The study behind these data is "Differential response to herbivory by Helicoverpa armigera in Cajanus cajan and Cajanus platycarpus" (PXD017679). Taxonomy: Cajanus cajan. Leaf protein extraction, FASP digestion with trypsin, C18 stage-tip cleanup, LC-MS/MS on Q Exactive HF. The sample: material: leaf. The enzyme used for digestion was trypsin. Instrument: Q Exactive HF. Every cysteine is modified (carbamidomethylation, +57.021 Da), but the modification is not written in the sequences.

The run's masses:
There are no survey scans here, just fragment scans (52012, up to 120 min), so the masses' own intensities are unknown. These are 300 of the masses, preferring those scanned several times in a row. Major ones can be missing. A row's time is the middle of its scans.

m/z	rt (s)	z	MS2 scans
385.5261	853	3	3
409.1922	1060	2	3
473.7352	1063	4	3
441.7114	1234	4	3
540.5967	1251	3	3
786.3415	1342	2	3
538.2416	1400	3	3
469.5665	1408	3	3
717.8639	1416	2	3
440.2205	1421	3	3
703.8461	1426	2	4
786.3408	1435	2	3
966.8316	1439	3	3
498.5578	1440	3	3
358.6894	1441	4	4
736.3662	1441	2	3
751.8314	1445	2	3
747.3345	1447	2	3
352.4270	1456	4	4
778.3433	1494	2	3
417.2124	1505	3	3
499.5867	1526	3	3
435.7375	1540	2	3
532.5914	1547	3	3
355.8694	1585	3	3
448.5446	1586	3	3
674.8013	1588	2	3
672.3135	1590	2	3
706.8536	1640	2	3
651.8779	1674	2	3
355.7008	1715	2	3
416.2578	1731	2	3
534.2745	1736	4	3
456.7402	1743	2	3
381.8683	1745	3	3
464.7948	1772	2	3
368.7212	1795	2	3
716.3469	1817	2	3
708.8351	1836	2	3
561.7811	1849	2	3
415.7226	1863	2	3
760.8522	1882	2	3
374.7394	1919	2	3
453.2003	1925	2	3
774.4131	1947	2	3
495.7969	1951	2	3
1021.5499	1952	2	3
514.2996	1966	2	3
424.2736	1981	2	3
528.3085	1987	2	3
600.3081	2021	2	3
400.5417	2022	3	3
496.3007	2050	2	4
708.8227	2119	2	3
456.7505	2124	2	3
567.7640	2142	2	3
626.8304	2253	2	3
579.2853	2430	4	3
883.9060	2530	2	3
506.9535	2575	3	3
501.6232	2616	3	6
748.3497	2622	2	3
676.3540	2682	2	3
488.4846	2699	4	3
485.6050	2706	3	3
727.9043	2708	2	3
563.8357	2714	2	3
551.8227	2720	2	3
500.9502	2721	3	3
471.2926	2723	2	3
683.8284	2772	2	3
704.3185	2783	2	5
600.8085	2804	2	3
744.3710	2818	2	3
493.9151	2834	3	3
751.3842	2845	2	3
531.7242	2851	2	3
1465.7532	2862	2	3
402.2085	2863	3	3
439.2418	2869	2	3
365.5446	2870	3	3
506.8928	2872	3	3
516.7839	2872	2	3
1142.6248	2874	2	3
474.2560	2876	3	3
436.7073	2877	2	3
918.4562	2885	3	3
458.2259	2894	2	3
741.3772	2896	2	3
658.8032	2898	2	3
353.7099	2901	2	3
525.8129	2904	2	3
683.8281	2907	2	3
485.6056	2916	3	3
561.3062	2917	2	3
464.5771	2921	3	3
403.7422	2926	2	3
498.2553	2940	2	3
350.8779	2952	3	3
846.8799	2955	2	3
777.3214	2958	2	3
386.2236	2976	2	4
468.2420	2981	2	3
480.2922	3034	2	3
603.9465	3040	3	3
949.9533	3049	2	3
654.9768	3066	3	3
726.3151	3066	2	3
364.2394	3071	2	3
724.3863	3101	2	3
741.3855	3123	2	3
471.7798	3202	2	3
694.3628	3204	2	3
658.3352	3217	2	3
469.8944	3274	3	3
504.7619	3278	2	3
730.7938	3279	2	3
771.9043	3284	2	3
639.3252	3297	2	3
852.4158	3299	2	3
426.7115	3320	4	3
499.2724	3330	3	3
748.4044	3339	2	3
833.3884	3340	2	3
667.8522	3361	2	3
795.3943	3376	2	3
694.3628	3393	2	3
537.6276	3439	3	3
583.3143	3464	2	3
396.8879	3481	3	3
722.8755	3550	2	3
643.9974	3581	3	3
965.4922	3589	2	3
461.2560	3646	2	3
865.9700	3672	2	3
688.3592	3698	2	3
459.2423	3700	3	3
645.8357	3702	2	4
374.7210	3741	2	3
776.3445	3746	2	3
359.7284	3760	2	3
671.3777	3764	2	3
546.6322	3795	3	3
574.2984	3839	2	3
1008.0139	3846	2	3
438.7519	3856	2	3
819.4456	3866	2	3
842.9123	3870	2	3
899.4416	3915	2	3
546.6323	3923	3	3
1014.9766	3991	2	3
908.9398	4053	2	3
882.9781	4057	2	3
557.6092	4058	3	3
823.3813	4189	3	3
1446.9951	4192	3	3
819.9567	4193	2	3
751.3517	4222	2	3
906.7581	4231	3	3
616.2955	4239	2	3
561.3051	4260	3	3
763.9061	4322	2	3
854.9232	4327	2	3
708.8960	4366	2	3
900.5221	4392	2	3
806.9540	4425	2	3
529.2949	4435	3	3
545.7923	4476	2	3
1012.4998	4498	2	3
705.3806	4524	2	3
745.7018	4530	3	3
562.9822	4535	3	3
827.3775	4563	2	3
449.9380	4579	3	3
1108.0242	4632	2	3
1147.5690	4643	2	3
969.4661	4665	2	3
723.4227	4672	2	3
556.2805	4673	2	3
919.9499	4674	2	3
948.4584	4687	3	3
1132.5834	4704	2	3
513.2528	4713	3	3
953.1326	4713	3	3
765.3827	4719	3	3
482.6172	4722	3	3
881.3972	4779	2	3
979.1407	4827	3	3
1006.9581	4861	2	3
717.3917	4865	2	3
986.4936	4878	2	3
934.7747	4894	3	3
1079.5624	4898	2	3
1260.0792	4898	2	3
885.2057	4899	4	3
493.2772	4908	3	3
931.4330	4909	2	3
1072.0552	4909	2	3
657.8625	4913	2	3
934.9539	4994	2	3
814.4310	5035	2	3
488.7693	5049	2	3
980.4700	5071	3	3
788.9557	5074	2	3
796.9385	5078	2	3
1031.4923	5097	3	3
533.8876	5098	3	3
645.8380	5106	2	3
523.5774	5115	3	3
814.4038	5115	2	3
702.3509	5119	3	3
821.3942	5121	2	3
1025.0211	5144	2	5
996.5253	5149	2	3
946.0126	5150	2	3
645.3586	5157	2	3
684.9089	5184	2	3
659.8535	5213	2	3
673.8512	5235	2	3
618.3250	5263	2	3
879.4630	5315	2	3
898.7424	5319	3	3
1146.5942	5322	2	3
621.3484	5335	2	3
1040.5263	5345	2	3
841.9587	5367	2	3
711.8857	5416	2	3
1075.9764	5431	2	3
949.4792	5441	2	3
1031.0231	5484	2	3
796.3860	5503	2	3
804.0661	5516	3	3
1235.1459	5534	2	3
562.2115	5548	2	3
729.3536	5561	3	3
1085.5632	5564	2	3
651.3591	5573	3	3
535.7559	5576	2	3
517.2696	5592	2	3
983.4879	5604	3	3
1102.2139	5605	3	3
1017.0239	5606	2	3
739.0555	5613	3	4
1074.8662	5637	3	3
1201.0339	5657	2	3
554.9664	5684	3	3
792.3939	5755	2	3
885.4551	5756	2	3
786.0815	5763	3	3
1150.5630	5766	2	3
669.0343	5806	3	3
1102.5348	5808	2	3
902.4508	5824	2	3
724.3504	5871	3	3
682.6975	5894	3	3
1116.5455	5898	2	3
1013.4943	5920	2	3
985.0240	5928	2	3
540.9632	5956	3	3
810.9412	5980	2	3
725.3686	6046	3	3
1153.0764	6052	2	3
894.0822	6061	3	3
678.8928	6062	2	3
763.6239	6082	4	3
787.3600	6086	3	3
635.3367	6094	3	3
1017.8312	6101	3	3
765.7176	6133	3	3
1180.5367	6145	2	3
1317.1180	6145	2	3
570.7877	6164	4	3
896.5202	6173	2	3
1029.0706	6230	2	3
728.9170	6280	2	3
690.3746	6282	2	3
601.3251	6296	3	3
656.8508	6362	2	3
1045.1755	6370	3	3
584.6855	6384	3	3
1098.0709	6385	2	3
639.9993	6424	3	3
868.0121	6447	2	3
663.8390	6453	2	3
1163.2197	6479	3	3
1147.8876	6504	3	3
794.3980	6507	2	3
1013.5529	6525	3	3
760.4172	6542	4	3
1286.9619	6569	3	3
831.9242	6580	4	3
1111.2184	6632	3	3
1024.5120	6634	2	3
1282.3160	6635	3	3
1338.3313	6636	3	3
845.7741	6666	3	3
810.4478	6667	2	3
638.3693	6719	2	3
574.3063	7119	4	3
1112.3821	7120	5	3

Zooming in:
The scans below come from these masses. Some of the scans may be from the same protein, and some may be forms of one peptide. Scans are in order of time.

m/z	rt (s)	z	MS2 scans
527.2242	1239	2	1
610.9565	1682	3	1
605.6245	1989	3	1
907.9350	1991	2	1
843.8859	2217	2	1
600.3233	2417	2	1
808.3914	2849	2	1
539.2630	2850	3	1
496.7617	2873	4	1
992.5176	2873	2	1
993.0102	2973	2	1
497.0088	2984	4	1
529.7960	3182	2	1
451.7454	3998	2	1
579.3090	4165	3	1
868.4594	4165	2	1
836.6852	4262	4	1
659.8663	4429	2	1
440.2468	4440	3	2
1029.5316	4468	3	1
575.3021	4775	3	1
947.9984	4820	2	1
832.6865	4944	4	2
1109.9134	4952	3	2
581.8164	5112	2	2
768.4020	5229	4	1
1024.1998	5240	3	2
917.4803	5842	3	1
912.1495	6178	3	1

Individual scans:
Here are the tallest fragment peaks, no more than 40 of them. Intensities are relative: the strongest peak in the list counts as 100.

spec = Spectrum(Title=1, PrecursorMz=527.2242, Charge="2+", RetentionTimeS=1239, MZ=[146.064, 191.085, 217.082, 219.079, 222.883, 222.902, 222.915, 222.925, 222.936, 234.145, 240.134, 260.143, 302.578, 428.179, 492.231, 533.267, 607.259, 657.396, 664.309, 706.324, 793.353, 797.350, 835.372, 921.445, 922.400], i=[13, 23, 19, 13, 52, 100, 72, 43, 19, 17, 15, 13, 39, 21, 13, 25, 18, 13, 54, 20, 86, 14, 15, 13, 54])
Top candidate: MSEVDEESK (very high)
Protein: Stromal 70 kDa heat shock-related protein, chloroplastic (KK1_017786, A0A151T835)
Annotated peaks: 191.085 (a2), 219.079 (b2), 234.145 (y2), 492.231 (y4), 607.259 (y5), 706.324 (y6), 835.372 (y7), 922.400 (y8)

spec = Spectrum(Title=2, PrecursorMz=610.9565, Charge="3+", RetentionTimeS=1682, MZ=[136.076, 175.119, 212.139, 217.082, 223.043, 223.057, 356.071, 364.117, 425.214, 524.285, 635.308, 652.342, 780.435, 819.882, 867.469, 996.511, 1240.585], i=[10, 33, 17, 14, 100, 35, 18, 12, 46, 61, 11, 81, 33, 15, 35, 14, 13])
Top candidate: KM[Oxidation]SEVDEESKQVSYR (very high)
Protein: Stromal 70 kDa heat shock-related protein, chloroplastic (KK1_017786, A0A151T835)
Annotated peaks: 136.076 (immonium Y), 175.119 (y1), 212.139 (b2-CH4SO), 217.082 (int. SE), 364.117 (int. M[Oxidation]SE), 425.214 (y3), 524.285 (y4), 635.308 (y5-NH3), 652.342 (y5), 780.435 (y6), 867.469 (y7), 996.511 (y8), 1240.585 (y10)

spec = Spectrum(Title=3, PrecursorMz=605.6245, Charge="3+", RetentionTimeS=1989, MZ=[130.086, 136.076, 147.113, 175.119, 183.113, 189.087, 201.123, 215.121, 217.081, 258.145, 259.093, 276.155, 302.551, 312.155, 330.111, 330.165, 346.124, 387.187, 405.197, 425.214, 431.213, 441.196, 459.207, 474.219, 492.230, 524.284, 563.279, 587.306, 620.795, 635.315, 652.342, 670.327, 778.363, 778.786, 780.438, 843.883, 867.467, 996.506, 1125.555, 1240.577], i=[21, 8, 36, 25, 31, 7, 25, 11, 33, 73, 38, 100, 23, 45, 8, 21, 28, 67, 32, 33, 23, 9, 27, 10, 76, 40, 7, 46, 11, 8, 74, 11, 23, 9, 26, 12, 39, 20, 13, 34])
Against scan 2, the neutral mass is about 16.00 Da lighter. Shared peaks include scan 2's y1, y3, y4, y5, y6, y7, y8 and y10.
Top candidate: KMSEVDEESKQVSYR (very high)
Protein: Stromal 70 kDa heat shock-related protein, chloroplastic (KK1_017786, A0A151T835)
Annotated peaks: 136.076 (immonium Y), 175.119 (y1), 346.124 (int. EES), 425.214 (y3), 474.219 (int. EESK), 524.284 (y4), 563.279 (y9++), 620.795 (y10++), 635.315 (y5-NH3), 652.342 (y5), 670.327 (y11++), 778.363 (y13++), 780.438 (y6), 843.883 (y14++), 867.467 (y7), 996.506 (y8), 1125.555 (y9), 1240.577 (y10)

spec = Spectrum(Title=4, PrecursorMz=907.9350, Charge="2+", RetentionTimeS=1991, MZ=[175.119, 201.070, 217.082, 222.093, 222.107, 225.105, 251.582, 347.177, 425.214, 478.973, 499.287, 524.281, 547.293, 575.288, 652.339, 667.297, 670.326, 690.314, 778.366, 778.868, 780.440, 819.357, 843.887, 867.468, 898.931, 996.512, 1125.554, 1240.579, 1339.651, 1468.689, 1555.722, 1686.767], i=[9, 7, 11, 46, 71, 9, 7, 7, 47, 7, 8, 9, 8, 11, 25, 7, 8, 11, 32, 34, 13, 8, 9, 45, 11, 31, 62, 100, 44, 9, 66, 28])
Same neutral mass as scan 3, at another charge and at about the same time. Shared peaks include scan 3's y6, y7, y8, y9, y10, y11++, y13++ and y14++.
Top candidate: KMSEVDEESKQVSYR (very high)
Protein: Stromal 70 kDa heat shock-related protein, chloroplastic (KK1_017786, A0A151T835)
Annotated peaks: 175.119 (y1), 217.082 (int. SE), 347.177 (b3), 425.214 (y3), 524.281 (y4), 547.293 (a5), 575.288 (b5), 652.339 (y5), 670.326 (y11++), 690.314 (b6), 778.366 (y13++), 778.868 (y13++ M+1), 780.440 (y6), 819.357 (b7), 843.887 (y14++), 867.468 (y7), 898.931 (precursor-H2O++), 996.512 (y8), 1125.554 (y9), 1240.579 (y10), 1339.651 (y11), 1468.689 (y12), 1555.722 (y13), 1686.767 (y14)

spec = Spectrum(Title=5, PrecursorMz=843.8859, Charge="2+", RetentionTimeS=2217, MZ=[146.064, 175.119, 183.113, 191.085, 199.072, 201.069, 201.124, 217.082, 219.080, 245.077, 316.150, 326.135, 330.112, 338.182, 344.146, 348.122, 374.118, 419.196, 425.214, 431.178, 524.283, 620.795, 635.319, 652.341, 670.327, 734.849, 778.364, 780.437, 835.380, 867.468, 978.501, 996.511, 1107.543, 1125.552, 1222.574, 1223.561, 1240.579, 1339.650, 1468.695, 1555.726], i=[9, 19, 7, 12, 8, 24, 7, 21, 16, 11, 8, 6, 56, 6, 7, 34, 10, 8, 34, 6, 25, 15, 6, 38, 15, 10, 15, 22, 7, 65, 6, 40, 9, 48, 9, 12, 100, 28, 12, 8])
Against scan 3, this peptide measures about 128.09 Da lighter. Recurring here: scan 3's y6, y7, y8, y9, y10, y10++, y11++ and y13++.
Top candidate: MSEVDEESKQVSYR (very high)
Protein: Stromal 70 kDa heat shock-related protein, chloroplastic (KK1_017786, A0A151T835)
Annotated peaks: 175.119 (y1), 191.085 (a2), 199.072 (int. SE-H2O), 201.069 (b2-H2O), 217.082 (int. SE), 219.080 (b2), 245.077 (int. DE), 316.150 (int. SEV), 326.135 (int. EVD-H2O), 330.112 (b3-H2O), 338.182 (y2), 344.146 (int. EVD), 348.122 (b3), 374.118 (int. DEE), 425.214 (y3), 431.178 (int. SEVD), 524.283 (y4), 620.795 (y10++), 635.319 (y5-NH3), 652.341 (y5), 670.327 (y11++), 734.849 (y12++), 778.364 (y13++), 780.437 (y6), 835.380 (precursor-NH3++), 867.468 (y7), 978.501 (y8-H2O), 996.511 (y8), 1107.543 (y9-H2O), 1125.552 (y9), 1222.574 (y10-H2O), 1223.561 (y10-NH3), 1240.579 (y10), 1339.650 (y11), 1468.695 (y12), 1555.726 (y13)

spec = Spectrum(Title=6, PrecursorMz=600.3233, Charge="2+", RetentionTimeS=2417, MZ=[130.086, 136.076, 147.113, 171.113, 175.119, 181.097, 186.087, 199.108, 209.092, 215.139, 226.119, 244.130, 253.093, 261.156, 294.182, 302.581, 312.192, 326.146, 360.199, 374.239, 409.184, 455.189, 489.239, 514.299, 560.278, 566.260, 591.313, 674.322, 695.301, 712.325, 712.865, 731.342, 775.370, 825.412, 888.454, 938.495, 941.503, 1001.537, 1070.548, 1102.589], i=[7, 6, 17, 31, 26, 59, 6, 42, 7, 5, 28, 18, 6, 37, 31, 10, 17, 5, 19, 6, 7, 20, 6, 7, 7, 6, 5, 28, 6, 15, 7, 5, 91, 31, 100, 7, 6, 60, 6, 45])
Top candidate: PTIITNAEGQR (very high)
Protein: Stromal 70 kDa heat shock-related protein, chloroplastic (KK1_017786, A0A151T835)
Annotated peaks: 171.113 (a2), 175.119 (y1), 181.097 (b2-H2O), 186.087 (int. NA), 199.108 (b2), 215.139 (int. TI), 294.182 (b3-H2O), 312.192 (b3), 360.199 (y3), 489.239 (y4), 560.278 (y5), 591.313 (precursor-H2O++), 674.322 (y6), 775.370 (y7), 888.454 (y8), 1001.537 (y9), 1102.589 (y10)

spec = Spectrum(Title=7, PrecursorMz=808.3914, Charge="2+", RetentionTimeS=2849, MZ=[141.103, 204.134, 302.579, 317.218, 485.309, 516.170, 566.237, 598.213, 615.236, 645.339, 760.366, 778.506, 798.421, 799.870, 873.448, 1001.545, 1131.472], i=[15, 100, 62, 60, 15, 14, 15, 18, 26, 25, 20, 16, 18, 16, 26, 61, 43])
Top candidate: DDNGNVKLDCPAIGK (very high)
Protein: Stromal 70 kDa heat shock-related protein, chloroplastic (KK1_017786, A0A151T835)
Annotated peaks: 204.134 (y2), 317.218 (y3), 485.309 (y5), 516.170 (b5), 566.237 (b10++), 598.213 (b6-NH3), 615.236 (b6), 645.339 (y6), 760.366 (y7), 799.870 (precursor-NH3++), 873.448 (y8), 1001.545 (y9), 1131.472 (b10)

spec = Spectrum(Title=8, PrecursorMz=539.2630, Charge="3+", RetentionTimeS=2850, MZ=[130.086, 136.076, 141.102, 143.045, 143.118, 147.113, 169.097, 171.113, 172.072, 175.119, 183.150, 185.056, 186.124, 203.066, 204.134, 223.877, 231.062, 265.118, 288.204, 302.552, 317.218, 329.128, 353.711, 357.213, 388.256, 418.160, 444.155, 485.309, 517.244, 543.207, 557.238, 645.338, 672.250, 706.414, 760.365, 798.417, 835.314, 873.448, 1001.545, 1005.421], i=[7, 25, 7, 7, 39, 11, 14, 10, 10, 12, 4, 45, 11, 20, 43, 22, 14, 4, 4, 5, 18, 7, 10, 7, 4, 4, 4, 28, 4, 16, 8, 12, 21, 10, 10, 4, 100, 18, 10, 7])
The same neutral mass as scan 7, at another charge and at about the same time. The peaks in common include scan 7's y2, y3, y5, y6, y7, y8 and y9.
Top candidate: DDNGNVKLDCPAIGK (very high)
Protein: Stromal 70 kDa heat shock-related protein, chloroplastic (KK1_017786, A0A151T835)
Annotated peaks: 130.086 (y1-NH3), 147.113 (y1), 186.124 (y2-H2O), 203.066 (a2), 204.134 (y2), 231.062 (b2), 317.218 (y3), 329.128 (int. CPA), 357.213 (int. KLD), 388.256 (y4), 444.155 (int. DCPA), 485.309 (y5), 517.244 (int. KLDC), 557.238 (b10-H2O++), 645.338 (y6), 760.365 (y7), 873.448 (y8), 1001.545 (y9)

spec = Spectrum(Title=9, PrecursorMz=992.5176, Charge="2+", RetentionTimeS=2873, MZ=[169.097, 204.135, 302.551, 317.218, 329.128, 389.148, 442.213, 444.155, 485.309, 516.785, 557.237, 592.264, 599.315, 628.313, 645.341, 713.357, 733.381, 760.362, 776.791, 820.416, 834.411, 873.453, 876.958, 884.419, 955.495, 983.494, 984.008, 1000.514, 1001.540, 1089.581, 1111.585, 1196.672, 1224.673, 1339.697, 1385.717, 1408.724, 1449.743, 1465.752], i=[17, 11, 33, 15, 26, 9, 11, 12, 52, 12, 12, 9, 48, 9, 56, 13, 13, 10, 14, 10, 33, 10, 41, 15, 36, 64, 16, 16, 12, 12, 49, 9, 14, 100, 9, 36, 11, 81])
Against scan 7, this peptide measures about 368.25 Da heavier. Shared peaks include that scan's y2, y3, y5, y6, y7, y8 and y9. Moved by the same mass: that scan's b5 to 884.419 (b8 here), b6 to 983.494 (b9 here).
Top candidate: VIRDDNGNVKLDCPAIGK (very high)
Protein: Stromal 70 kDa heat shock-related protein, chloroplastic (KK1_017786, A0A151T835)
Annotated peaks: 169.097 (int. PA), 204.135 (y2), 317.218 (y3), 329.128 (int. CPA), 389.148 (int. LDC), 442.213 (int. CPAI), 444.155 (int. DCPA), 485.309 (y5), 599.315 (b5), 628.313 (y6-NH3), 645.341 (y6), 713.357 (b6), 760.362 (y7), 834.411 (b15++), 873.453 (y8), 884.419 (b8), 955.495 (a9), 983.494 (b9), 984.008 (precursor-NH3++), 1001.540 (y9), 1111.585 (b10), 1196.672 (a11), 1224.673 (b11), 1339.697 (b12), 1385.717 (y13)

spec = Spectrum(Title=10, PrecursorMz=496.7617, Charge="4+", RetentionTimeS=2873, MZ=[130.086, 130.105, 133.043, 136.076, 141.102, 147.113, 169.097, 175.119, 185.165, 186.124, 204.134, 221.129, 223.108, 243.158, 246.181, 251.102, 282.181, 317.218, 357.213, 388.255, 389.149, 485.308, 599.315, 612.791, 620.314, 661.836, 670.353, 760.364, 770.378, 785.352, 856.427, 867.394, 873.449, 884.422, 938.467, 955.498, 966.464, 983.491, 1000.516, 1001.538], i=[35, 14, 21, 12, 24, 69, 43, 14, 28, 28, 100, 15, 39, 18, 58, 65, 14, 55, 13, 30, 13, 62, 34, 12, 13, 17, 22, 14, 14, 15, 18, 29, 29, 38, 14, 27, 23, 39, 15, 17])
Same neutral mass as scan 9, in a different charge state and at about the same time. Shared peaks include scan 9's b8, b9, y2, y3, y5, y7, y8 and y9.
Top candidate: VIRDDNGNVKLDCPAIGK (very high)
Protein: Stromal 70 kDa heat shock-related protein, chloroplastic (KK1_017786, A0A151T835)
Annotated peaks: 130.086 (y1-NH3), 133.043 (immonium C(cam)), 141.102 (int. PA-CO), 147.113 (y1), 169.097 (int. PA), 185.165 (a2), 186.124 (y2-H2O), 204.134 (y2), 243.158 (y5++), 282.181 (int. PAI), 317.218 (y3), 357.213 (int. KLD), 388.255 (y4), 389.149 (int. LDC), 485.308 (y5), 599.315 (b5), 661.836 (b12-NH3++), 670.353 (b12++), 760.364 (y7), 770.378 (b7), 856.427 (y8-NH3), 867.394 (b8-NH3), 873.449 (y8), 884.422 (b8), 955.498 (a9), 966.464 (b9-NH3), 983.491 (b9), 1001.538 (y9)

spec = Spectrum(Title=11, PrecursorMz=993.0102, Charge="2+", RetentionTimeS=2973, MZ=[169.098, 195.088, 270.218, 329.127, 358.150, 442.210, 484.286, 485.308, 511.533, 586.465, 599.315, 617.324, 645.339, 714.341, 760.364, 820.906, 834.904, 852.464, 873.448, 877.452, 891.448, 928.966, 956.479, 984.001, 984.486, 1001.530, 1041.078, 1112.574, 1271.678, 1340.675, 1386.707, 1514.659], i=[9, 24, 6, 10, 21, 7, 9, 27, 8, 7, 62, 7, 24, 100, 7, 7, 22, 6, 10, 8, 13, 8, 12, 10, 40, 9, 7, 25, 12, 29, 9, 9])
Against scan 9, this peptide measures about 0.99 Da heavier. The peaks in common include that scan's b5, y5, y6, y7, y8 and y9. Shifted by that mass, divided by the ion's charge: scan 9's b6 to 714.341, b9 to 984.486, b10 to 1112.574, b12 to 1340.675, b15++ to 834.904.
Top candidate: VIRDDN[Deamidated]GNVKLDCPAIGK (very high)
Protein: Stromal 70 kDa heat shock-related protein, chloroplastic (KK1_017786, A0A151T835)
Annotated peaks: 169.098 (int. PA), 329.127 (int. CPA), 442.210 (int. CPAI), 484.286 (b4), 485.308 (y5), 599.315 (b5), 645.339 (y6), 714.341 (b6), 760.364 (y7), 834.904 (b15++), 873.448 (y8), 891.448 (b16++), 956.479 (a9), 984.001 (precursor-H2O++), 984.486 (b9), 1001.530 (y9), 1112.574 (b10), 1271.678 (y12), 1340.675 (b12), 1386.707 (y13)

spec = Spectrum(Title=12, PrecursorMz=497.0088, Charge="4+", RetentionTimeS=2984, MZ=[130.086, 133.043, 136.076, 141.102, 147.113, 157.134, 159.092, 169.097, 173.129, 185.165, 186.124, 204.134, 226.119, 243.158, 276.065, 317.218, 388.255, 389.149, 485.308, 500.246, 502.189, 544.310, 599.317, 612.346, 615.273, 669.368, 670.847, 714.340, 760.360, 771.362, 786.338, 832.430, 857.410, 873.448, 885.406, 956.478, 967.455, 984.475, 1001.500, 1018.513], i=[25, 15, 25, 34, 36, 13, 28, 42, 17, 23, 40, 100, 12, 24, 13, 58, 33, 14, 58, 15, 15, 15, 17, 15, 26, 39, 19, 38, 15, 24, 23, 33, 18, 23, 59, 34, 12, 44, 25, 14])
The same neutral mass as scan 11, in a different charge state and at about the same time. The peaks in common include scan 11's b5, b6, b9, y5, y7 and y8.
Top candidate: VIRDDN[Deamidated]GNVKLDCPAIGK (very high)
Protein: Stromal 70 kDa heat shock-related protein, chloroplastic (KK1_017786, A0A151T835)
Annotated peaks: 130.086 (y1-NH3), 133.043 (immonium C(cam)), 141.102 (int. PA-CO), 147.113 (y1), 169.097 (int. PA), 185.165 (a2), 186.124 (y2-H2O), 204.134 (y2), 243.158 (y5++), 276.065 (int. DC), 317.218 (y3), 388.255 (y4), 389.149 (int. LDC), 485.308 (y5), 500.246 (int. IRDD), 502.189 (int. RDDN[Deamidated]), 599.317 (b5), 670.847 (b12++), 714.340 (b6), 760.360 (y7), 771.362 (b7), 857.410 (a8), 873.448 (y8), 885.406 (b8), 956.478 (a9), 967.455 (b9-NH3), 984.475 (b9)

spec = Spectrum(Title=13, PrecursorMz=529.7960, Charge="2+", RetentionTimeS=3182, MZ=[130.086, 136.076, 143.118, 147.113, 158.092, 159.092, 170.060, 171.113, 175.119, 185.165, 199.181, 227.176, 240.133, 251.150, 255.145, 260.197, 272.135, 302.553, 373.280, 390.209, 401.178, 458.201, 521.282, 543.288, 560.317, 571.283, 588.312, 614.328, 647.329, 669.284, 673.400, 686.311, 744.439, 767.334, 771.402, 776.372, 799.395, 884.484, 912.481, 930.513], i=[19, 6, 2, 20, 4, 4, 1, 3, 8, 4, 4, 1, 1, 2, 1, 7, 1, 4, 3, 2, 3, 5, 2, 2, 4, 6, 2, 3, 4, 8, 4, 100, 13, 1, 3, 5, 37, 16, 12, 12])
Top candidate: RDEGIDLLK (very high)
Protein: Stromal 70 kDa heat shock-related protein, chloroplastic (KK1_017786, A0A151T835)
Annotated peaks: 130.086 (y1-NH3), 143.118 (int. GI-CO), 147.113 (y1), 171.113 (int. GI), 199.181 (int. LL-CO), 227.176 (int. LL), 260.197 (y2), 272.135 (b2), 373.280 (y3), 401.178 (b3), 458.201 (b4), 521.282 (precursor-NH3++), 543.288 (a5), 571.283 (b5), 669.284 (b6-NH3), 686.311 (b6), 771.402 (a7), 799.395 (b7), 884.484 (a8), 912.481 (b8)

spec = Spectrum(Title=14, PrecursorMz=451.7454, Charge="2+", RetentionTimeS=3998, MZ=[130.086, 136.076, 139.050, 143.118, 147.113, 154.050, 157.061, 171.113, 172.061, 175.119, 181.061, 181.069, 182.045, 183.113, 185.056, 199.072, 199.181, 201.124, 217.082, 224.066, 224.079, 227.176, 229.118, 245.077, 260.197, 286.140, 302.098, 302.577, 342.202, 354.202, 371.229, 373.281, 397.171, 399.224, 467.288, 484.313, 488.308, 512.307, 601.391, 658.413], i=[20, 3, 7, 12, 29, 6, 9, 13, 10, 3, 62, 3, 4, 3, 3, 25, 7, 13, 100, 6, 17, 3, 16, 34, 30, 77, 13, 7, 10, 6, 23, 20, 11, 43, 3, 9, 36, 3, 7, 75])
Relative to scan 13, the neutral mass is about 156.10 Da lighter. Recurring here: scan 13's y1, y2 and y3. Shifted by that mass: scan 13's b3 to 245.077 (b2 here), b4 to 302.098 (b3 here).
Top candidate: DEGIDLLK (very high)
Protein: Stromal 70 kDa heat shock-related protein, chloroplastic (KK1_017786, A0A151T835)
Annotated peaks: 130.086 (y1-NH3), 143.118 (int. GI-CO), 147.113 (y1), 171.113 (int. GI), 199.181 (int. LL-CO), 201.124 (int. ID-CO), 217.082 (a2), 227.176 (int. LL), 229.118 (int. ID), 245.077 (b2), 260.197 (y2), 286.140 (int. GID), 302.098 (b3), 342.202 (int. IDL), 373.281 (y3), 397.171 (b4-H2O), 399.224 (int. GIDL), 488.308 (y4), 601.391 (y5), 658.413 (y6)

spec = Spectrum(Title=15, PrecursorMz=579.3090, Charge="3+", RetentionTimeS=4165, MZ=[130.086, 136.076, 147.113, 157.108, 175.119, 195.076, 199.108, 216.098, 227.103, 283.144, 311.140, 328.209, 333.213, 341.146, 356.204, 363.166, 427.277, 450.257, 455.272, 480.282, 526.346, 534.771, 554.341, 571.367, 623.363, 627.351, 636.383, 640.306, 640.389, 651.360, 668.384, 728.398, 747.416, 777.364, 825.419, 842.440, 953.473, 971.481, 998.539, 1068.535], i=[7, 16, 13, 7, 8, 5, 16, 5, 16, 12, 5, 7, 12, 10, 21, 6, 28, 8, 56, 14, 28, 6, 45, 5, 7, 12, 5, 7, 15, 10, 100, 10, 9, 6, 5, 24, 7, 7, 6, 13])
Top candidate: RQAVVNPENTFFSVK (very high)
Protein: Stromal 70 kDa heat shock-related protein, chloroplastic (KK1_017786, A0A151T835)
Annotated peaks: 130.086 (y1-NH3), 147.113 (y1), 199.108 (int. PE-CO), 216.098 (int. NT), 227.103 (int. PE), 328.209 (a3), 333.213 (y3), 341.146 (int. NPE), 356.204 (b3), 363.166 (int. NTF), 427.277 (a4), 455.272 (b4), 480.282 (y4), 526.346 (a5), 534.771 (y9++), 554.341 (b5), 627.351 (y5), 640.389 (a6), 651.360 (b6-NH3), 668.384 (b6), 728.398 (y6), 825.419 (y7-NH3), 842.440 (y7), 953.473 (y8-H2O), 971.481 (y8), 1068.535 (y9)

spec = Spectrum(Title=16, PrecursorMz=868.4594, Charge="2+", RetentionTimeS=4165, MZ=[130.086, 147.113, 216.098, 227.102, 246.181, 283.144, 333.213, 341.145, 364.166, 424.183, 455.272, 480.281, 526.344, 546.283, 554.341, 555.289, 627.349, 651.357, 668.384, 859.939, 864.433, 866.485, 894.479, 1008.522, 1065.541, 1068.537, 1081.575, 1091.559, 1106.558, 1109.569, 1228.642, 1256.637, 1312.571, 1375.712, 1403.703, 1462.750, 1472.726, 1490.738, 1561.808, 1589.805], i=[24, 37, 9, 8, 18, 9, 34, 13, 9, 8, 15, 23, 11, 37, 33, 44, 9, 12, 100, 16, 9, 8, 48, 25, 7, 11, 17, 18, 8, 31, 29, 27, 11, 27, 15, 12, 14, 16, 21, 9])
The same neutral mass as scan 15, in a different charge state and at about the same time. Recurring here: scan 15's b4, b5, b6, y1, y3, y4, y5 and y9.
Top candidate: RQAVVNPENTFFSVK (very high)
Protein: Stromal 70 kDa heat shock-related protein, chloroplastic (KK1_017786, A0A151T835)
Annotated peaks: 130.086 (y1-NH3), 147.113 (y1), 216.098 (int. NT), 227.102 (int. PE), 246.181 (y2), 333.213 (y3), 341.145 (int. NPE), 455.272 (b4), 480.281 (y4), 526.344 (a5), 546.283 (b10-H2O++), 554.341 (b5), 555.289 (b10++), 627.349 (y5), 651.357 (b6-NH3), 668.384 (b6), 859.939 (precursor-NH3++), 866.485 (a8), 894.479 (b8), 1008.522 (b9), 1068.537 (y9), 1081.575 (a10), 1091.559 (b10-H2O), 1109.569 (b10), 1228.642 (a11), 1256.637 (b11), 1375.712 (a12), 1403.703 (b12), 1462.750 (a13), 1472.726 (b13-H2O), 1490.738 (b13), 1561.808 (y14-H2O), 1589.805 (b14)

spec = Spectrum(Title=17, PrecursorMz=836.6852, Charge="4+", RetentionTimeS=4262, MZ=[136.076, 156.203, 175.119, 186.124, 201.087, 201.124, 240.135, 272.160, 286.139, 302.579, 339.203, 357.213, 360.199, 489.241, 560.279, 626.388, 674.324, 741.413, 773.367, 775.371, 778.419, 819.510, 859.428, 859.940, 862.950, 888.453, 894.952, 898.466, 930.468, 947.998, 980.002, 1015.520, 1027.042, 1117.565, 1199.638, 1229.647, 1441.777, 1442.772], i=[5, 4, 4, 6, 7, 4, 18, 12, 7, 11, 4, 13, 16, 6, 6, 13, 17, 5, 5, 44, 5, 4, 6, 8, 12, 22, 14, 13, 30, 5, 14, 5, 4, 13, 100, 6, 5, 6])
Compared with scan 6, this peptide measures about 2144.08 Da heavier. Shared peaks include that scan's y1, y3, y4, y5, y6, y7 and y8.
Top candidate: EKVVGIDLGTTNSAVAAM[Oxidation]EGGKPTIITNAEGQR (very high)
Protein: Stromal 70 kDa heat shock-related protein, chloroplastic (KK1_017786, A0A151T835)
Annotated peaks: 175.119 (y1), 186.124 (int. GK), 201.087 (int. AE), 240.135 (b2-H2O), 272.160 (int. LGT), 286.139 (int. GID), 339.203 (b3-H2O), 357.213 (b3), 360.199 (y3), 489.241 (y4), 560.279 (y5), 626.388 (b6), 674.324 (y6), 741.413 (b7), 775.371 (y7), 778.419 (b16++), 859.428 (y16++), 862.950 (y17-CH4SO++), 888.453 (y8), 894.952 (y17++), 898.466 (y18-CH4SO++), 930.468 (y18++), 947.998 (y19-CH4SO++), 980.002 (y19++), 1015.520 (y20++), 1199.638 (y11), 1441.777 (y14), 1442.772 (y14 M+1)

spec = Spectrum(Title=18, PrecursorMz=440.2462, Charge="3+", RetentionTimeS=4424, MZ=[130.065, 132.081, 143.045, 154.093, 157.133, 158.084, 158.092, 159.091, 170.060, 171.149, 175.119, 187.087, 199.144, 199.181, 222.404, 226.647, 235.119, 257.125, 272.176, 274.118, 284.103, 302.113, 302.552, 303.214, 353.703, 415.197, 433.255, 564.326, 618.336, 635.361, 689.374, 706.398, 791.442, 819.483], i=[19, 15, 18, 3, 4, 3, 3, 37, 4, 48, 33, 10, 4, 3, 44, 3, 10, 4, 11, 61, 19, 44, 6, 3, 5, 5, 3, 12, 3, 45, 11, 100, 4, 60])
Top candidate: VVDWLAANFKR (very high)
Protein: Stromal 70 kDa heat shock-related protein, chloroplastic (KK1_017786, A0A151T835)
Annotated peaks: 158.092 (y1-NH3), 159.091 (immonium W), 171.149 (a2), 175.119 (y1), 199.144 (b2), 257.125 (int. AAN), 274.118 (int. DW-CO), 302.113 (int. DW), 303.214 (y2), 353.703 (y6++), 415.197 (int. DWL), 433.255 (y3-NH3), 564.326 (y4), 618.336 (y5-NH3), 635.361 (y5), 689.374 (y6-NH3), 706.398 (y6), 819.483 (y7)

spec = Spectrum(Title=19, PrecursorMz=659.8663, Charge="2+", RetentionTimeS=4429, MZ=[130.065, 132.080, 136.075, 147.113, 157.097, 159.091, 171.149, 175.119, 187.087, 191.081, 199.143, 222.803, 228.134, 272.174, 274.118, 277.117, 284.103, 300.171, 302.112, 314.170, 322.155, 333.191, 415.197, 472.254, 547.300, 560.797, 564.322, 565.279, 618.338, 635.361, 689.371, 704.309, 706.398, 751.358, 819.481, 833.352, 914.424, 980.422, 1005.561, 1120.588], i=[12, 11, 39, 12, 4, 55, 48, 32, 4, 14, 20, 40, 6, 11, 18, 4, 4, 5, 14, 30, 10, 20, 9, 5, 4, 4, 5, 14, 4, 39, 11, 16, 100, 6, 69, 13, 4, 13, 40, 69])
Same neutral mass as scan 18, in a different charge state and at about the same time. The peaks in common include that scan's b2, y1, y4, y5, y6 and y7.
Top candidate: VVDWLAANFKR (very high)
Protein: Stromal 70 kDa heat shock-related protein, chloroplastic (KK1_017786, A0A151T835)
Annotated peaks: 159.091 (immonium W), 171.149 (a2), 175.119 (y1), 199.143 (b2), 272.174 (int. WL-CO), 274.118 (int. DW-CO), 300.171 (int. WL), 302.112 (int. DW), 314.170 (b3), 415.197 (int. DWL), 547.300 (y4-NH3), 560.797 (y9++), 564.322 (y4), 618.338 (y5-NH3), 635.361 (y5), 689.371 (y6-NH3), 706.398 (y6), 819.481 (y7), 1005.561 (y8), 1120.588 (y9)

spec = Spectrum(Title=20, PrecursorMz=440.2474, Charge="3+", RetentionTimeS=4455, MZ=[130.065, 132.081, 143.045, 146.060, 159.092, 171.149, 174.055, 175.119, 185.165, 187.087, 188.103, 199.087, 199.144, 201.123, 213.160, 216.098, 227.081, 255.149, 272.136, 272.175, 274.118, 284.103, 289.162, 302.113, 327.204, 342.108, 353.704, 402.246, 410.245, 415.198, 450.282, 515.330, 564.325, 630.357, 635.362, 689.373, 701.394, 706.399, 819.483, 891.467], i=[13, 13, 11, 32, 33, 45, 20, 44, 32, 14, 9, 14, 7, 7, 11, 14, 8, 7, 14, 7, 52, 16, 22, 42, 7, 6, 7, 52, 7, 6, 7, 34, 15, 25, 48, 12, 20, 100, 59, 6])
Same neutral mass as scan 19, at another charge and at about the same time. The peaks in common include that scan's b2, y1, y4, y5, y6 and y7.
Top candidate: VVDWLAANFKR (very high)
Protein: Stromal 70 kDa heat shock-related protein, chloroplastic (KK1_017786, A0A151T835)
Annotated peaks: 159.092 (immonium W), 171.149 (a2), 175.119 (y1), 199.144 (b2), 274.118 (int. DW-CO), 302.113 (int. DW), 353.704 (y6++), 410.245 (y7++), 415.198 (int. DWL), 450.282 (y3), 564.325 (y4), 635.362 (y5), 689.373 (y6-NH3), 706.399 (y6), 819.483 (y7)

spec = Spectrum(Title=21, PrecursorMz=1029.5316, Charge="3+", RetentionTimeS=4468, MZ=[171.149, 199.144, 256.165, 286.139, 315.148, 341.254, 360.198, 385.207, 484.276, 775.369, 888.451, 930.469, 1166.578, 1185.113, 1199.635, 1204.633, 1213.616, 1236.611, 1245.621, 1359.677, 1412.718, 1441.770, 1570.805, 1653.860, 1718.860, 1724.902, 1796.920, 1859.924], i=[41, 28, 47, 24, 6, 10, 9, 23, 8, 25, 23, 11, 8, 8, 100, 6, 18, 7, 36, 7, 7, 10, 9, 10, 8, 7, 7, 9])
Against scan 17, this peptide measures about 257.14 Da lighter. The peaks in common include scan 17's y3, y7, y8, y11, y14 and y18++. Shifted by that mass: scan 17's b7 to 484.276 (b5 here).
Top candidate: VVGIDLGTTNSAVAAM[Oxidation]EGGKPTIITNAEGQR (high)
Protein: Stromal 70 kDa heat shock-related protein, chloroplastic (KK1_017786, A0A151T835)
Annotated peaks: 171.149 (a2), 199.144 (b2), 256.165 (b3), 286.139 (int. GID), 360.198 (y3), 385.207 (int. VGID), 484.276 (b5), 775.369 (y7), 888.451 (y8), 930.469 (y18++), 1166.578 (y23++), 1199.635 (y11), 1213.616 (y25-CH4SO++), 1236.611 (y25-H2O++), 1245.621 (y25++), 1359.677 (y27++), 1441.770 (y14), 1570.805 (y15), 1653.860 (y16-CH4SO), 1859.924 (y18)

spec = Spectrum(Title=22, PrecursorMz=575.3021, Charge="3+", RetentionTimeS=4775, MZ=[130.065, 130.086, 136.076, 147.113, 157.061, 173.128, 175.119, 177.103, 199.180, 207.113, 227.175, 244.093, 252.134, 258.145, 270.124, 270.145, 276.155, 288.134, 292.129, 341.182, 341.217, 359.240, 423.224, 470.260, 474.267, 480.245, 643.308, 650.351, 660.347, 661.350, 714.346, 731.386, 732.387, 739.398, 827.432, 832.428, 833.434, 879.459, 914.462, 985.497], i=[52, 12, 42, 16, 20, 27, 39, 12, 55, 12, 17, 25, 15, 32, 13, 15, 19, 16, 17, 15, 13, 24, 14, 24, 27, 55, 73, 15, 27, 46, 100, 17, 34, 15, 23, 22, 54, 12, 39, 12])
Top candidate: IINEPTAASLAYGFEK (very high)
Protein: Stromal 70 kDa heat shock-related protein, chloroplastic (KK1_017786, A0A151T835)
Annotated peaks: 130.086 (y1-NH3), 136.076 (immonium Y), 147.113 (y1), 199.180 (a2), 227.175 (b2), 244.093 (int. NE), 252.134 (int. PTA-H2O), 258.145 (y2-H2O), 270.145 (int. PTA), 276.155 (y2), 292.129 (int. AYG), 341.182 (int. PTAA), 341.217 (b3), 423.224 (y3), 470.260 (b4), 480.245 (y4), 643.308 (y5), 650.351 (b6-H2O), 714.346 (y6), 739.398 (b7), 827.432 (y7), 879.459 (b9-H2O), 914.462 (y8), 985.497 (y9)
Another precursor seems to contribute: EWTAWDIAR/2 at m/z 574.28, with 175.119 (y1), 359.240 (y3), 474.267 (y4), 660.347 (y5), 731.386 (y6), 832.428 (y7)

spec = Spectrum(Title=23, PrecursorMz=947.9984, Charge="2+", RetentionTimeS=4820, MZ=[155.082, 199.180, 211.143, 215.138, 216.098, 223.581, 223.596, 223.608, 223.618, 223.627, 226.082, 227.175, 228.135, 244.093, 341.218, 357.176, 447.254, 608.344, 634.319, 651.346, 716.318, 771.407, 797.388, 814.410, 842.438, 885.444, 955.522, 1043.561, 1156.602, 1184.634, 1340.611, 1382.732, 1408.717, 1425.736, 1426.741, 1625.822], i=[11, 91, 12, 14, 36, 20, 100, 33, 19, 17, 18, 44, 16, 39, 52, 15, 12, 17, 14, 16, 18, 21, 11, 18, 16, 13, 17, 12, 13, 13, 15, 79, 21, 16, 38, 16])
Relative to scan 22, the neutral mass is about 171.10 Da heavier. Shared peaks include scan 22's b2 and b3. Shifted by that mass: that scan's y2 to 447.254 (y3 here), y4 to 651.346 (y5 here), y5 to 814.410 (y6 here), y6 to 885.444 (y7 here), y9 to 1156.602 (y10 here).
Top candidate: IINEPTAASLAYGFEK[Carbamyl]K (moderate); or IINEPTAASLAYGFEKK[Carbamyl] (very low)
The doubt is over which residue is modified.
Protein: Stromal 70 kDa heat shock-related protein, chloroplastic (KK1_017786, A0A151T835)
Annotated peaks, assuming the first: 199.180 (a2), 227.175 (b2), 341.218 (b3), 357.176 (int. INE), 447.254 (y3), 634.319 (y5-NH3), 651.346 (y5), 797.388 (y6-NH3), 814.410 (y6), 885.444 (y7), 1156.602 (y10), 1408.717 (y13-NH3), 1425.736 (y13)

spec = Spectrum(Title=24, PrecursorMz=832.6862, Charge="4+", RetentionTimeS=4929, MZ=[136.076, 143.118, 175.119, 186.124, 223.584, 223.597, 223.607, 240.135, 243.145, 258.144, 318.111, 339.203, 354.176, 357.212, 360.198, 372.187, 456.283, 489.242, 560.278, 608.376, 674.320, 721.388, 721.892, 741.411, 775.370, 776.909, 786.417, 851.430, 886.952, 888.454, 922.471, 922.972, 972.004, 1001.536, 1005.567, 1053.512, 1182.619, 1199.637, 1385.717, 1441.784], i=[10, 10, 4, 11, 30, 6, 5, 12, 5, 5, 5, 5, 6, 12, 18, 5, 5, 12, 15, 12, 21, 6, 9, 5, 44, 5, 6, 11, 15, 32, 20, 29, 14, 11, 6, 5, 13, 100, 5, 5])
Relative to scan 17, the neutral mass is about 16.00 Da lighter. Recurring here: scan 17's y3, y4, y5, y6, y7, y8, y11 and y14. Shifted by that mass, divided by the ion's charge: scan 17's y16++ to 851.430, y17++ to 886.952, y18++ to 922.471, y19++ to 972.004.
Top candidate: EKVVGIDLGTTNSAVAAMEGGKPTIITNAEGQR (very high)
Protein: Stromal 70 kDa heat shock-related protein, chloroplastic (KK1_017786, A0A151T835)
Annotated peaks: 175.119 (y1), 186.124 (int. GK), 240.135 (b2-H2O), 243.145 (int. GGK), 258.144 (b2), 318.111 (int. MEG), 339.203 (b3-H2O), 357.212 (b3), 360.198 (y3), 372.187 (int. NSAV), 456.283 (b4), 489.242 (y4), 560.278 (y5), 608.376 (b6-H2O), 674.320 (y6), 721.388 (y14++), 721.892 (y14++ M+1), 741.411 (b7), 775.370 (y7), 776.909 (y15-H2O++), 851.430 (y16++), 886.952 (y17++), 888.454 (y8), 922.471 (y18++), 922.972 (y18++ M+1), 972.004 (y19++), 1001.536 (y9), 1182.619 (y11-NH3), 1199.637 (y11), 1385.717 (b14), 1441.784 (y14)

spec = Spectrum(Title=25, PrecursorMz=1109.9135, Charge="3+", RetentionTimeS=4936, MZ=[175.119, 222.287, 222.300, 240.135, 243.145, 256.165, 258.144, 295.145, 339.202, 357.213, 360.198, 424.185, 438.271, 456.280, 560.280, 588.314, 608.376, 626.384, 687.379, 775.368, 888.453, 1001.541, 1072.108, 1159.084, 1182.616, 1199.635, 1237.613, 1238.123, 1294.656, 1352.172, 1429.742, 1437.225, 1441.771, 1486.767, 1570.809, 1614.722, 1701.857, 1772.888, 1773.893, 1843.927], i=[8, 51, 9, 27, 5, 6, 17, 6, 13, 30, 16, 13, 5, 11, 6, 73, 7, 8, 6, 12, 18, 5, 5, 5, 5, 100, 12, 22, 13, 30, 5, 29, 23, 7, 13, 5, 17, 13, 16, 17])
Same neutral mass as scan 24, at another charge and at about the same time. The peaks in common include scan 24's y1, y3, y5, y7, y8, y9, y11 and y14.
Top candidate: EKVVGIDLGTTNSAVAAMEGGKPTIITNAEGQR (very high)
Protein: Stromal 70 kDa heat shock-related protein, chloroplastic (KK1_017786, A0A151T835)
Annotated peaks: 175.119 (y1), 240.135 (b2-H2O), 243.145 (int. GGK), 256.165 (int. VVG), 258.144 (b2), 339.202 (b3-H2O), 357.213 (b3), 360.198 (y3), 438.271 (b4-H2O), 456.280 (b4), 560.280 (y5), 608.376 (b6-H2O), 626.384 (b6), 775.368 (y7), 888.453 (y8), 1001.541 (y9), 1182.616 (y11-NH3), 1199.635 (y11), 1237.613 (y25++), 1238.123 (y25++ M+1), 1441.771 (y14), 1570.809 (y15), 1701.857 (y16), 1772.888 (y17), 1773.893 (y17 M+1), 1843.927 (y18)

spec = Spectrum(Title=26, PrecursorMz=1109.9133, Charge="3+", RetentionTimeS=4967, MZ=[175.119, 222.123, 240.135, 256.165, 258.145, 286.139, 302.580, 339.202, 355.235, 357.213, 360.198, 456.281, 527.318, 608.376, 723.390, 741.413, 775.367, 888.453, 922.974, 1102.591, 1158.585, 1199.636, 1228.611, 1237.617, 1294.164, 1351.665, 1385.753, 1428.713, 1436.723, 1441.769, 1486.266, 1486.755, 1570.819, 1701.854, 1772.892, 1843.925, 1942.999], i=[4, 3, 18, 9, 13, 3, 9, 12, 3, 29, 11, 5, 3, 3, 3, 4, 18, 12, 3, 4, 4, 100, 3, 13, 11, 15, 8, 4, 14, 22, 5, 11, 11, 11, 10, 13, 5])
Same precursor as scan 25. Recurring here: scan 25's y8, y11, y14, y15, y16, y17, y18 and y25++.
Top candidate: EKVVGIDLGTTNSAVAAMEGGKPTIITNAEGQR (very high)
Protein: Stromal 70 kDa heat shock-related protein, chloroplastic (KK1_017786, A0A151T835)
Annotated peaks: 175.119 (y1), 240.135 (b2-H2O), 256.165 (int. VVG), 258.145 (b2), 286.139 (int. GID), 339.202 (b3-H2O), 357.213 (b3), 360.198 (y3), 456.281 (b4), 608.376 (b6-H2O), 741.413 (b7), 775.367 (y7), 888.453 (y8), 1102.591 (y10), 1158.585 (y23++), 1199.636 (y11), 1228.611 (y25-H2O++), 1237.617 (y25++), 1294.164 (y26++), 1351.665 (y27++), 1436.723 (y29++), 1441.769 (y14), 1486.266 (y30++), 1486.755 (y30++ M+1), 1570.819 (y15), 1701.854 (y16), 1772.892 (y17), 1843.925 (y18), 1942.999 (y19)

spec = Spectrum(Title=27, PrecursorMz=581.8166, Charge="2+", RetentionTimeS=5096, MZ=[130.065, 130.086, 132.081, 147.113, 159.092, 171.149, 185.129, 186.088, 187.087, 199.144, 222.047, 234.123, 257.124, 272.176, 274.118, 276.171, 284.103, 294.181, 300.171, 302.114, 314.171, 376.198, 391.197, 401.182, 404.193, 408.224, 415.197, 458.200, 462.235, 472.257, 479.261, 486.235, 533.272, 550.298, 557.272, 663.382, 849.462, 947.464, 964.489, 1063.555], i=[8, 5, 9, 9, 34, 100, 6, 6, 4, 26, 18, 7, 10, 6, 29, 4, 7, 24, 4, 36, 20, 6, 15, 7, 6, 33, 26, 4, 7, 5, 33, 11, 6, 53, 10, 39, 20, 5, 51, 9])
Relative to scan 18, this peptide measures about 156.10 Da lighter. Recurring here: scan 18's b2. Shifted by that mass: scan 18's y2 to 147.113 (y1 here), y4 to 408.224 (y3 here), y5 to 479.261 (y4 here), y6 to 550.298 (y5 here), y7 to 663.382 (y6 here).
Top candidate: VVDWLAANFK (very high)
Protein: Stromal 70 kDa heat shock-related protein, chloroplastic (KK1_017786, A0A151T835)
Annotated peaks: 130.086 (y1-NH3), 147.113 (y1), 159.092 (immonium W), 171.149 (a2), 185.129 (int. LA), 186.088 (int. AN), 199.144 (b2), 257.124 (int. AAN), 272.176 (int. WL-CO), 274.118 (int. DW-CO), 276.171 (y2-H2O), 294.181 (y2), 300.171 (int. WL), 302.114 (int. DW), 314.171 (b3), 391.197 (y3-NH3), 401.182 (int. VDW), 404.193 (int. AANF), 408.224 (y3), 415.197 (int. DWL), 462.235 (y4-NH3), 479.261 (y4), 486.235 (int. DWLA), 533.272 (y5-NH3), 550.298 (y5), 663.382 (y6), 849.462 (y7), 947.464 (y8-NH3), 964.489 (y8), 1063.555 (y9)

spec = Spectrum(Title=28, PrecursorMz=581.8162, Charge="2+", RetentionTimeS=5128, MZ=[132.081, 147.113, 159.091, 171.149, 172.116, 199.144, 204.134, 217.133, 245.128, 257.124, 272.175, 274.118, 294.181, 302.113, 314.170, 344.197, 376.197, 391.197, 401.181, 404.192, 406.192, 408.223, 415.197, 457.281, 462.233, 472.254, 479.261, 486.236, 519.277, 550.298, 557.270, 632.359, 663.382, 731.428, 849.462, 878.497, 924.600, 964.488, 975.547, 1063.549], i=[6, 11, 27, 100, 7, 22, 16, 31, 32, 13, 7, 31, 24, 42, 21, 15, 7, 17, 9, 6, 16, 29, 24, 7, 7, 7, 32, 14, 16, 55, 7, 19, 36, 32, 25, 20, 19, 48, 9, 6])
The same precursor as scan 27. Recurring here: that scan's y2, y3, y4, y5, y6, y7, y8 and y9.
Top candidate: VVDWLAANFK (very high)
Protein: Stromal 70 kDa heat shock-related protein, chloroplastic (KK1_017786, A0A151T835)
Annotated peaks: 147.113 (y1), 159.091 (immonium W), 171.149 (a2), 199.144 (b2), 257.124 (int. AAN), 274.118 (int. DW-CO), 294.181 (y2), 302.113 (int. DW), 314.170 (b3), 391.197 (y3-NH3), 401.181 (int. VDW), 404.192 (int. AANF), 408.223 (y3), 415.197 (int. DWL), 462.233 (y4-NH3), 479.261 (y4), 486.236 (int. DWLA), 550.298 (y5), 663.382 (y6), 849.462 (y7), 964.488 (y8), 1063.549 (y9)

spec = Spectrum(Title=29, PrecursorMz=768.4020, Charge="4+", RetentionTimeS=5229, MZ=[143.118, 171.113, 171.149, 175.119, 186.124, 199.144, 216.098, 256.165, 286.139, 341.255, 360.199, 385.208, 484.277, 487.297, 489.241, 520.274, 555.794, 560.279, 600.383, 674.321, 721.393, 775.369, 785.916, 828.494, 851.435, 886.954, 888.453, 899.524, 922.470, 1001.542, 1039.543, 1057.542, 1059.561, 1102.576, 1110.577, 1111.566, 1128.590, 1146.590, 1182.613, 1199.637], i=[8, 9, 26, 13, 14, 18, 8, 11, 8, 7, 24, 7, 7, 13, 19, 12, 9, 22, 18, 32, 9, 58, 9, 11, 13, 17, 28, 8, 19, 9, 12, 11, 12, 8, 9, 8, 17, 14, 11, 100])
Relative to scan 21, this peptide measures about 15.99 Da lighter. The peaks in common include that scan's b2, b3, b5, y3, y7, y8 and y11. Shifted by that mass, divided by the ion's charge: that scan's y18++ to 922.470.
Top candidate: VVGIDLGTTNSAVAAMEGGKPTIITNAEGQR (very high)
Protein: Stromal 70 kDa heat shock-related protein, chloroplastic (KK1_017786, A0A151T835)
Annotated peaks: 143.118 (int. GI-CO), 171.113 (int. GI), 171.149 (a2), 175.119 (y1), 186.124 (int. GK), 199.144 (b2), 216.098 (int. TN), 256.165 (b3), 286.139 (int. GID), 360.199 (y3), 385.208 (int. VGID), 484.277 (b5), 489.241 (y4), 560.279 (y5), 674.321 (y6), 721.393 (y14++), 775.369 (y7), 785.916 (y15++), 851.435 (y16++), 886.954 (y17++), 888.453 (y8), 922.470 (y18++), 1001.542 (y9), 1039.543 (b11-H2O), 1102.576 (y10), 1110.577 (b12-H2O), 1111.566 (b12-NH3), 1128.590 (b12), 1182.613 (y11-NH3), 1199.637 (y11)

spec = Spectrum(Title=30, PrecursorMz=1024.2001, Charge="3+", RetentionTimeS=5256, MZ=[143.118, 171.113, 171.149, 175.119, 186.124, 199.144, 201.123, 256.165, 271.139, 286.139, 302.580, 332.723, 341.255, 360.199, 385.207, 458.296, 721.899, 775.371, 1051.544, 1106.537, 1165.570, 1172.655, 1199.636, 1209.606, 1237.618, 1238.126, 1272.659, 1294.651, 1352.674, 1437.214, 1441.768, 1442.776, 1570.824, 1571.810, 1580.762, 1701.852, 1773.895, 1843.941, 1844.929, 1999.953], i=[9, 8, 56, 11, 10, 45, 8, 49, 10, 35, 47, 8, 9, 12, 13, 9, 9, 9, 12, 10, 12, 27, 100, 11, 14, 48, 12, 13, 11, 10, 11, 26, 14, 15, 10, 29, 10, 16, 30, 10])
The same neutral mass as scan 29, at another charge and at about the same time. Shared peaks include scan 29's b2, b3, y1, y3, y7 and y11.
Top candidate: VVGIDLGTTNSAVAAMEGGKPTIITNAEGQR (high)
Protein: Stromal 70 kDa heat shock-related protein, chloroplastic (KK1_017786, A0A151T835)
Annotated peaks: 143.118 (int. GI-CO), 171.113 (int. GI), 171.149 (a2), 175.119 (y1), 186.124 (int. GK), 199.144 (b2), 256.165 (b3), 286.139 (int. GID), 360.199 (y3), 385.207 (int. VGID), 775.371 (y7), 1199.636 (y11), 1237.618 (y25++), 1441.768 (y14), 1570.824 (y15), 1701.852 (y16), 1843.941 (y18), 1844.929 (y18 M+1)

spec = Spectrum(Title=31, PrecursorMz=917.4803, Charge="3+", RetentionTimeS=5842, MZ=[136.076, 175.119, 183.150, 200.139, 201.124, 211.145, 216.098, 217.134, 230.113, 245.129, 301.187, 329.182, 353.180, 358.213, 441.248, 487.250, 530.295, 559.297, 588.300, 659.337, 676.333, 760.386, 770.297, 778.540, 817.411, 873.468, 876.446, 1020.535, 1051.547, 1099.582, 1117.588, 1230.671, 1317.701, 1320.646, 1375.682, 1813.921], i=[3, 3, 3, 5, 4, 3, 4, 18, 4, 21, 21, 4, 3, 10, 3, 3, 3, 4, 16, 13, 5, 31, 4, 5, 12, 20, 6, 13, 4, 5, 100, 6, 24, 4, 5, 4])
Top candidate: AKM[Oxidation]ELSSLTQTNISLPFITATADGPK (very high)
Protein: Stromal 70 kDa heat shock-related protein, chloroplastic (KK1_017786, A0A151T835)
Annotated peaks: 183.150 (int. LP-CO), 200.139 (b2), 201.124 (int. LS), 211.145 (int. LP), 216.098 (int. TN), 217.134 (int. PF-CO), 230.113 (int. TQ), 245.129 (int. PF), 301.187 (y3), 329.182 (int. TNI), 358.213 (int. LPF), 487.250 (y5), 530.295 (int. PFITA), 559.297 (y11++), 588.300 (y6), 659.337 (y7), 676.333 (b6), 760.386 (y8), 873.468 (y9), 876.446 (b8), 1020.535 (y10), 1099.582 (y11-H2O), 1117.588 (y11), 1230.671 (y12), 1317.701 (y13), 1320.646 (b12)

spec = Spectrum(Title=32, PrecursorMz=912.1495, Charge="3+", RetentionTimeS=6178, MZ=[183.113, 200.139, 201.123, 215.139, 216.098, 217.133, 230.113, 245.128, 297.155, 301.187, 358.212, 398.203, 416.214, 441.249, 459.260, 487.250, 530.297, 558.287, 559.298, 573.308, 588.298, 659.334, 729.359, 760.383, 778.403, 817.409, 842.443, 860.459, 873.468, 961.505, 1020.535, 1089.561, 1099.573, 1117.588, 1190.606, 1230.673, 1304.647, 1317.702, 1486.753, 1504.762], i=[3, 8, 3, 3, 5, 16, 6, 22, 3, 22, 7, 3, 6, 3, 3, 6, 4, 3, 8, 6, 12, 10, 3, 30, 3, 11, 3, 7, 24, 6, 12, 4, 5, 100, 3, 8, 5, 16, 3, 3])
Against scan 31, the neutral mass is about 15.99 Da lighter. Shared peaks include scan 31's y7, y8, y9, y10, y11, y11++, y12 and y13. Moved by the same mass: that scan's b8 to 860.459, b12 to 1304.647.
Top candidate: AKMELSSLTQTNISLPFITATADGPK (very high)
Protein: Stromal 70 kDa heat shock-related protein, chloroplastic (KK1_017786, A0A151T835)
Annotated peaks: 183.113 (b2-NH3), 200.139 (b2), 201.123 (int. LS), 215.139 (int. LT), 216.098 (int. TN), 217.133 (int. PF-CO), 230.113 (int. TQ), 245.128 (int. PF), 301.187 (y3), 358.212 (int. LPF), 398.203 (y4-H2O), 416.214 (y4), 459.260 (int. PFIT), 487.250 (y5), 530.297 (int. PFITA), 559.298 (y11++), 573.308 (b5), 588.298 (y6), 659.334 (y7), 729.359 (b7-H2O), 760.383 (y8), 842.443 (b8-H2O), 860.459 (b8), 873.468 (y9), 961.505 (b9), 1020.535 (y10), 1089.561 (b10), 1099.573 (y11-H2O), 1117.588 (y11), 1190.606 (b11), 1230.673 (y12), 1304.647 (b12), 1317.702 (y13), 1486.753 (b14-H2O), 1504.762 (b14)

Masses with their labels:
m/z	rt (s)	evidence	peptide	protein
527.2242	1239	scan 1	MSEVDEESK	Stromal 70 kDa heat shock-related protein, chloroplastic (A0A151T835)
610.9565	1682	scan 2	KM[Oxidation]SEVDEESKQVSYR	Stromal 70 kDa heat shock-related protein, chloroplastic (A0A151T835)
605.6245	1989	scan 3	KMSEVDEESKQVSYR	Stromal 70 kDa heat shock-related protein, chloroplastic (A0A151T835)
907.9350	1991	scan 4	KMSEVDEESKQVSYR	Stromal 70 kDa heat shock-related protein, chloroplastic (A0A151T835)
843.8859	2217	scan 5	MSEVDEESKQVSYR	Stromal 70 kDa heat shock-related protein, chloroplastic (A0A151T835)
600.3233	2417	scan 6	PTIITNAEGQR	Stromal 70 kDa heat shock-related protein, chloroplastic (A0A151T835)
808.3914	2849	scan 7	DDNGNVKLDCPAIGK	Stromal 70 kDa heat shock-related protein, chloroplastic (A0A151T835)
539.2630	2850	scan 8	DDNGNVKLDCPAIGK	Stromal 70 kDa heat shock-related protein, chloroplastic (A0A151T835)
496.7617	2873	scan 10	VIRDDNGNVKLDCPAIGK	Stromal 70 kDa heat shock-related protein, chloroplastic (A0A151T835)
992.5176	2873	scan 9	VIRDDNGNVKLDCPAIGK	Stromal 70 kDa heat shock-related protein, chloroplastic (A0A151T835)
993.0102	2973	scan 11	VIRDDN[Deamidated]GNVKLDCPAIGK	Stromal 70 kDa heat shock-related protein, chloroplastic (A0A151T835)
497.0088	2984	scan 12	VIRDDN[Deamidated]GNVKLDCPAIGK	Stromal 70 kDa heat shock-related protein, chloroplastic (A0A151T835)
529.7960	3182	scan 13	RDEGIDLLK	Stromal 70 kDa heat shock-related protein, chloroplastic (A0A151T835)
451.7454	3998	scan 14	DEGIDLLK	Stromal 70 kDa heat shock-related protein, chloroplastic (A0A151T835)
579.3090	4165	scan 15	RQAVVNPENTFFSVK	Stromal 70 kDa heat shock-related protein, chloroplastic (A0A151T835)
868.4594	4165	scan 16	RQAVVNPENTFFSVK	Stromal 70 kDa heat shock-related protein, chloroplastic (A0A151T835)
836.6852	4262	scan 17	EKVVGIDLGTTNSAVAAM[Oxidation]EGGKPTIITNAEGQR	Stromal 70 kDa heat shock-related protein, chloroplastic (A0A151T835)
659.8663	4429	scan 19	VVDWLAANFKR	Stromal 70 kDa heat shock-related protein, chloroplastic (A0A151T835)
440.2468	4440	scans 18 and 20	VVDWLAANFKR	Stromal 70 kDa heat shock-related protein, chloroplastic (A0A151T835)
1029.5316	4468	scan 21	VVGIDLGTTNSAVAAM[Oxidation]EGGKPTIITNAEGQR	Stromal 70 kDa heat shock-related protein, chloroplastic (A0A151T835)
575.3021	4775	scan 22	IINEPTAASLAYGFEK	Stromal 70 kDa heat shock-related protein, chloroplastic (A0A151T835)
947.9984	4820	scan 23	IINEPTAASLAYGFEK[Carbamyl]K (site uncertain)	Stromal 70 kDa heat shock-related protein, chloroplastic (A0A151T835)
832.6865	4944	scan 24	EKVVGIDLGTTNSAVAAMEGGKPTIITNAEGQR	Stromal 70 kDa heat shock-related protein, chloroplastic (A0A151T835)
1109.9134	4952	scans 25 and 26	EKVVGIDLGTTNSAVAAMEGGKPTIITNAEGQR	Stromal 70 kDa heat shock-related protein, chloroplastic (A0A151T835)
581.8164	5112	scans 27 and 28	VVDWLAANFK	Stromal 70 kDa heat shock-related protein, chloroplastic (A0A151T835)
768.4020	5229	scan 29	VVGIDLGTTNSAVAAMEGGKPTIITNAEGQR	Stromal 70 kDa heat shock-related protein, chloroplastic (A0A151T835)
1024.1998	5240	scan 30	VVGIDLGTTNSAVAAMEGGKPTIITNAEGQR	Stromal 70 kDa heat shock-related protein, chloroplastic (A0A151T835)
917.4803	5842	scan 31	AKM[Oxidation]ELSSLTQTNISLPFITATADGPK	Stromal 70 kDa heat shock-related protein, chloroplastic (A0A151T835)
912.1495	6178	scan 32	AKMELSSLTQTNISLPFITATADGPK	Stromal 70 kDa heat shock-related protein, chloroplastic (A0A151T835)

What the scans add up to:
- Scans 1, 2, 3, 4, 5, 6, 7, 8, 9, 10, 11, 12, 13, 14, 15, 16, 17, 18, 19, 20, 21, 22, 23, 24, 25, 26, 27, 28, 29, 30, 31 and 32: 16 peptides of Stromal 70 kDa heat shock-related protein, chloroplastic (KK1_017786, A0A151T835). These scans cover residues 51-83, 105-119, 125-157, 217-233, 280-298 and 313-338 of its 689 residues.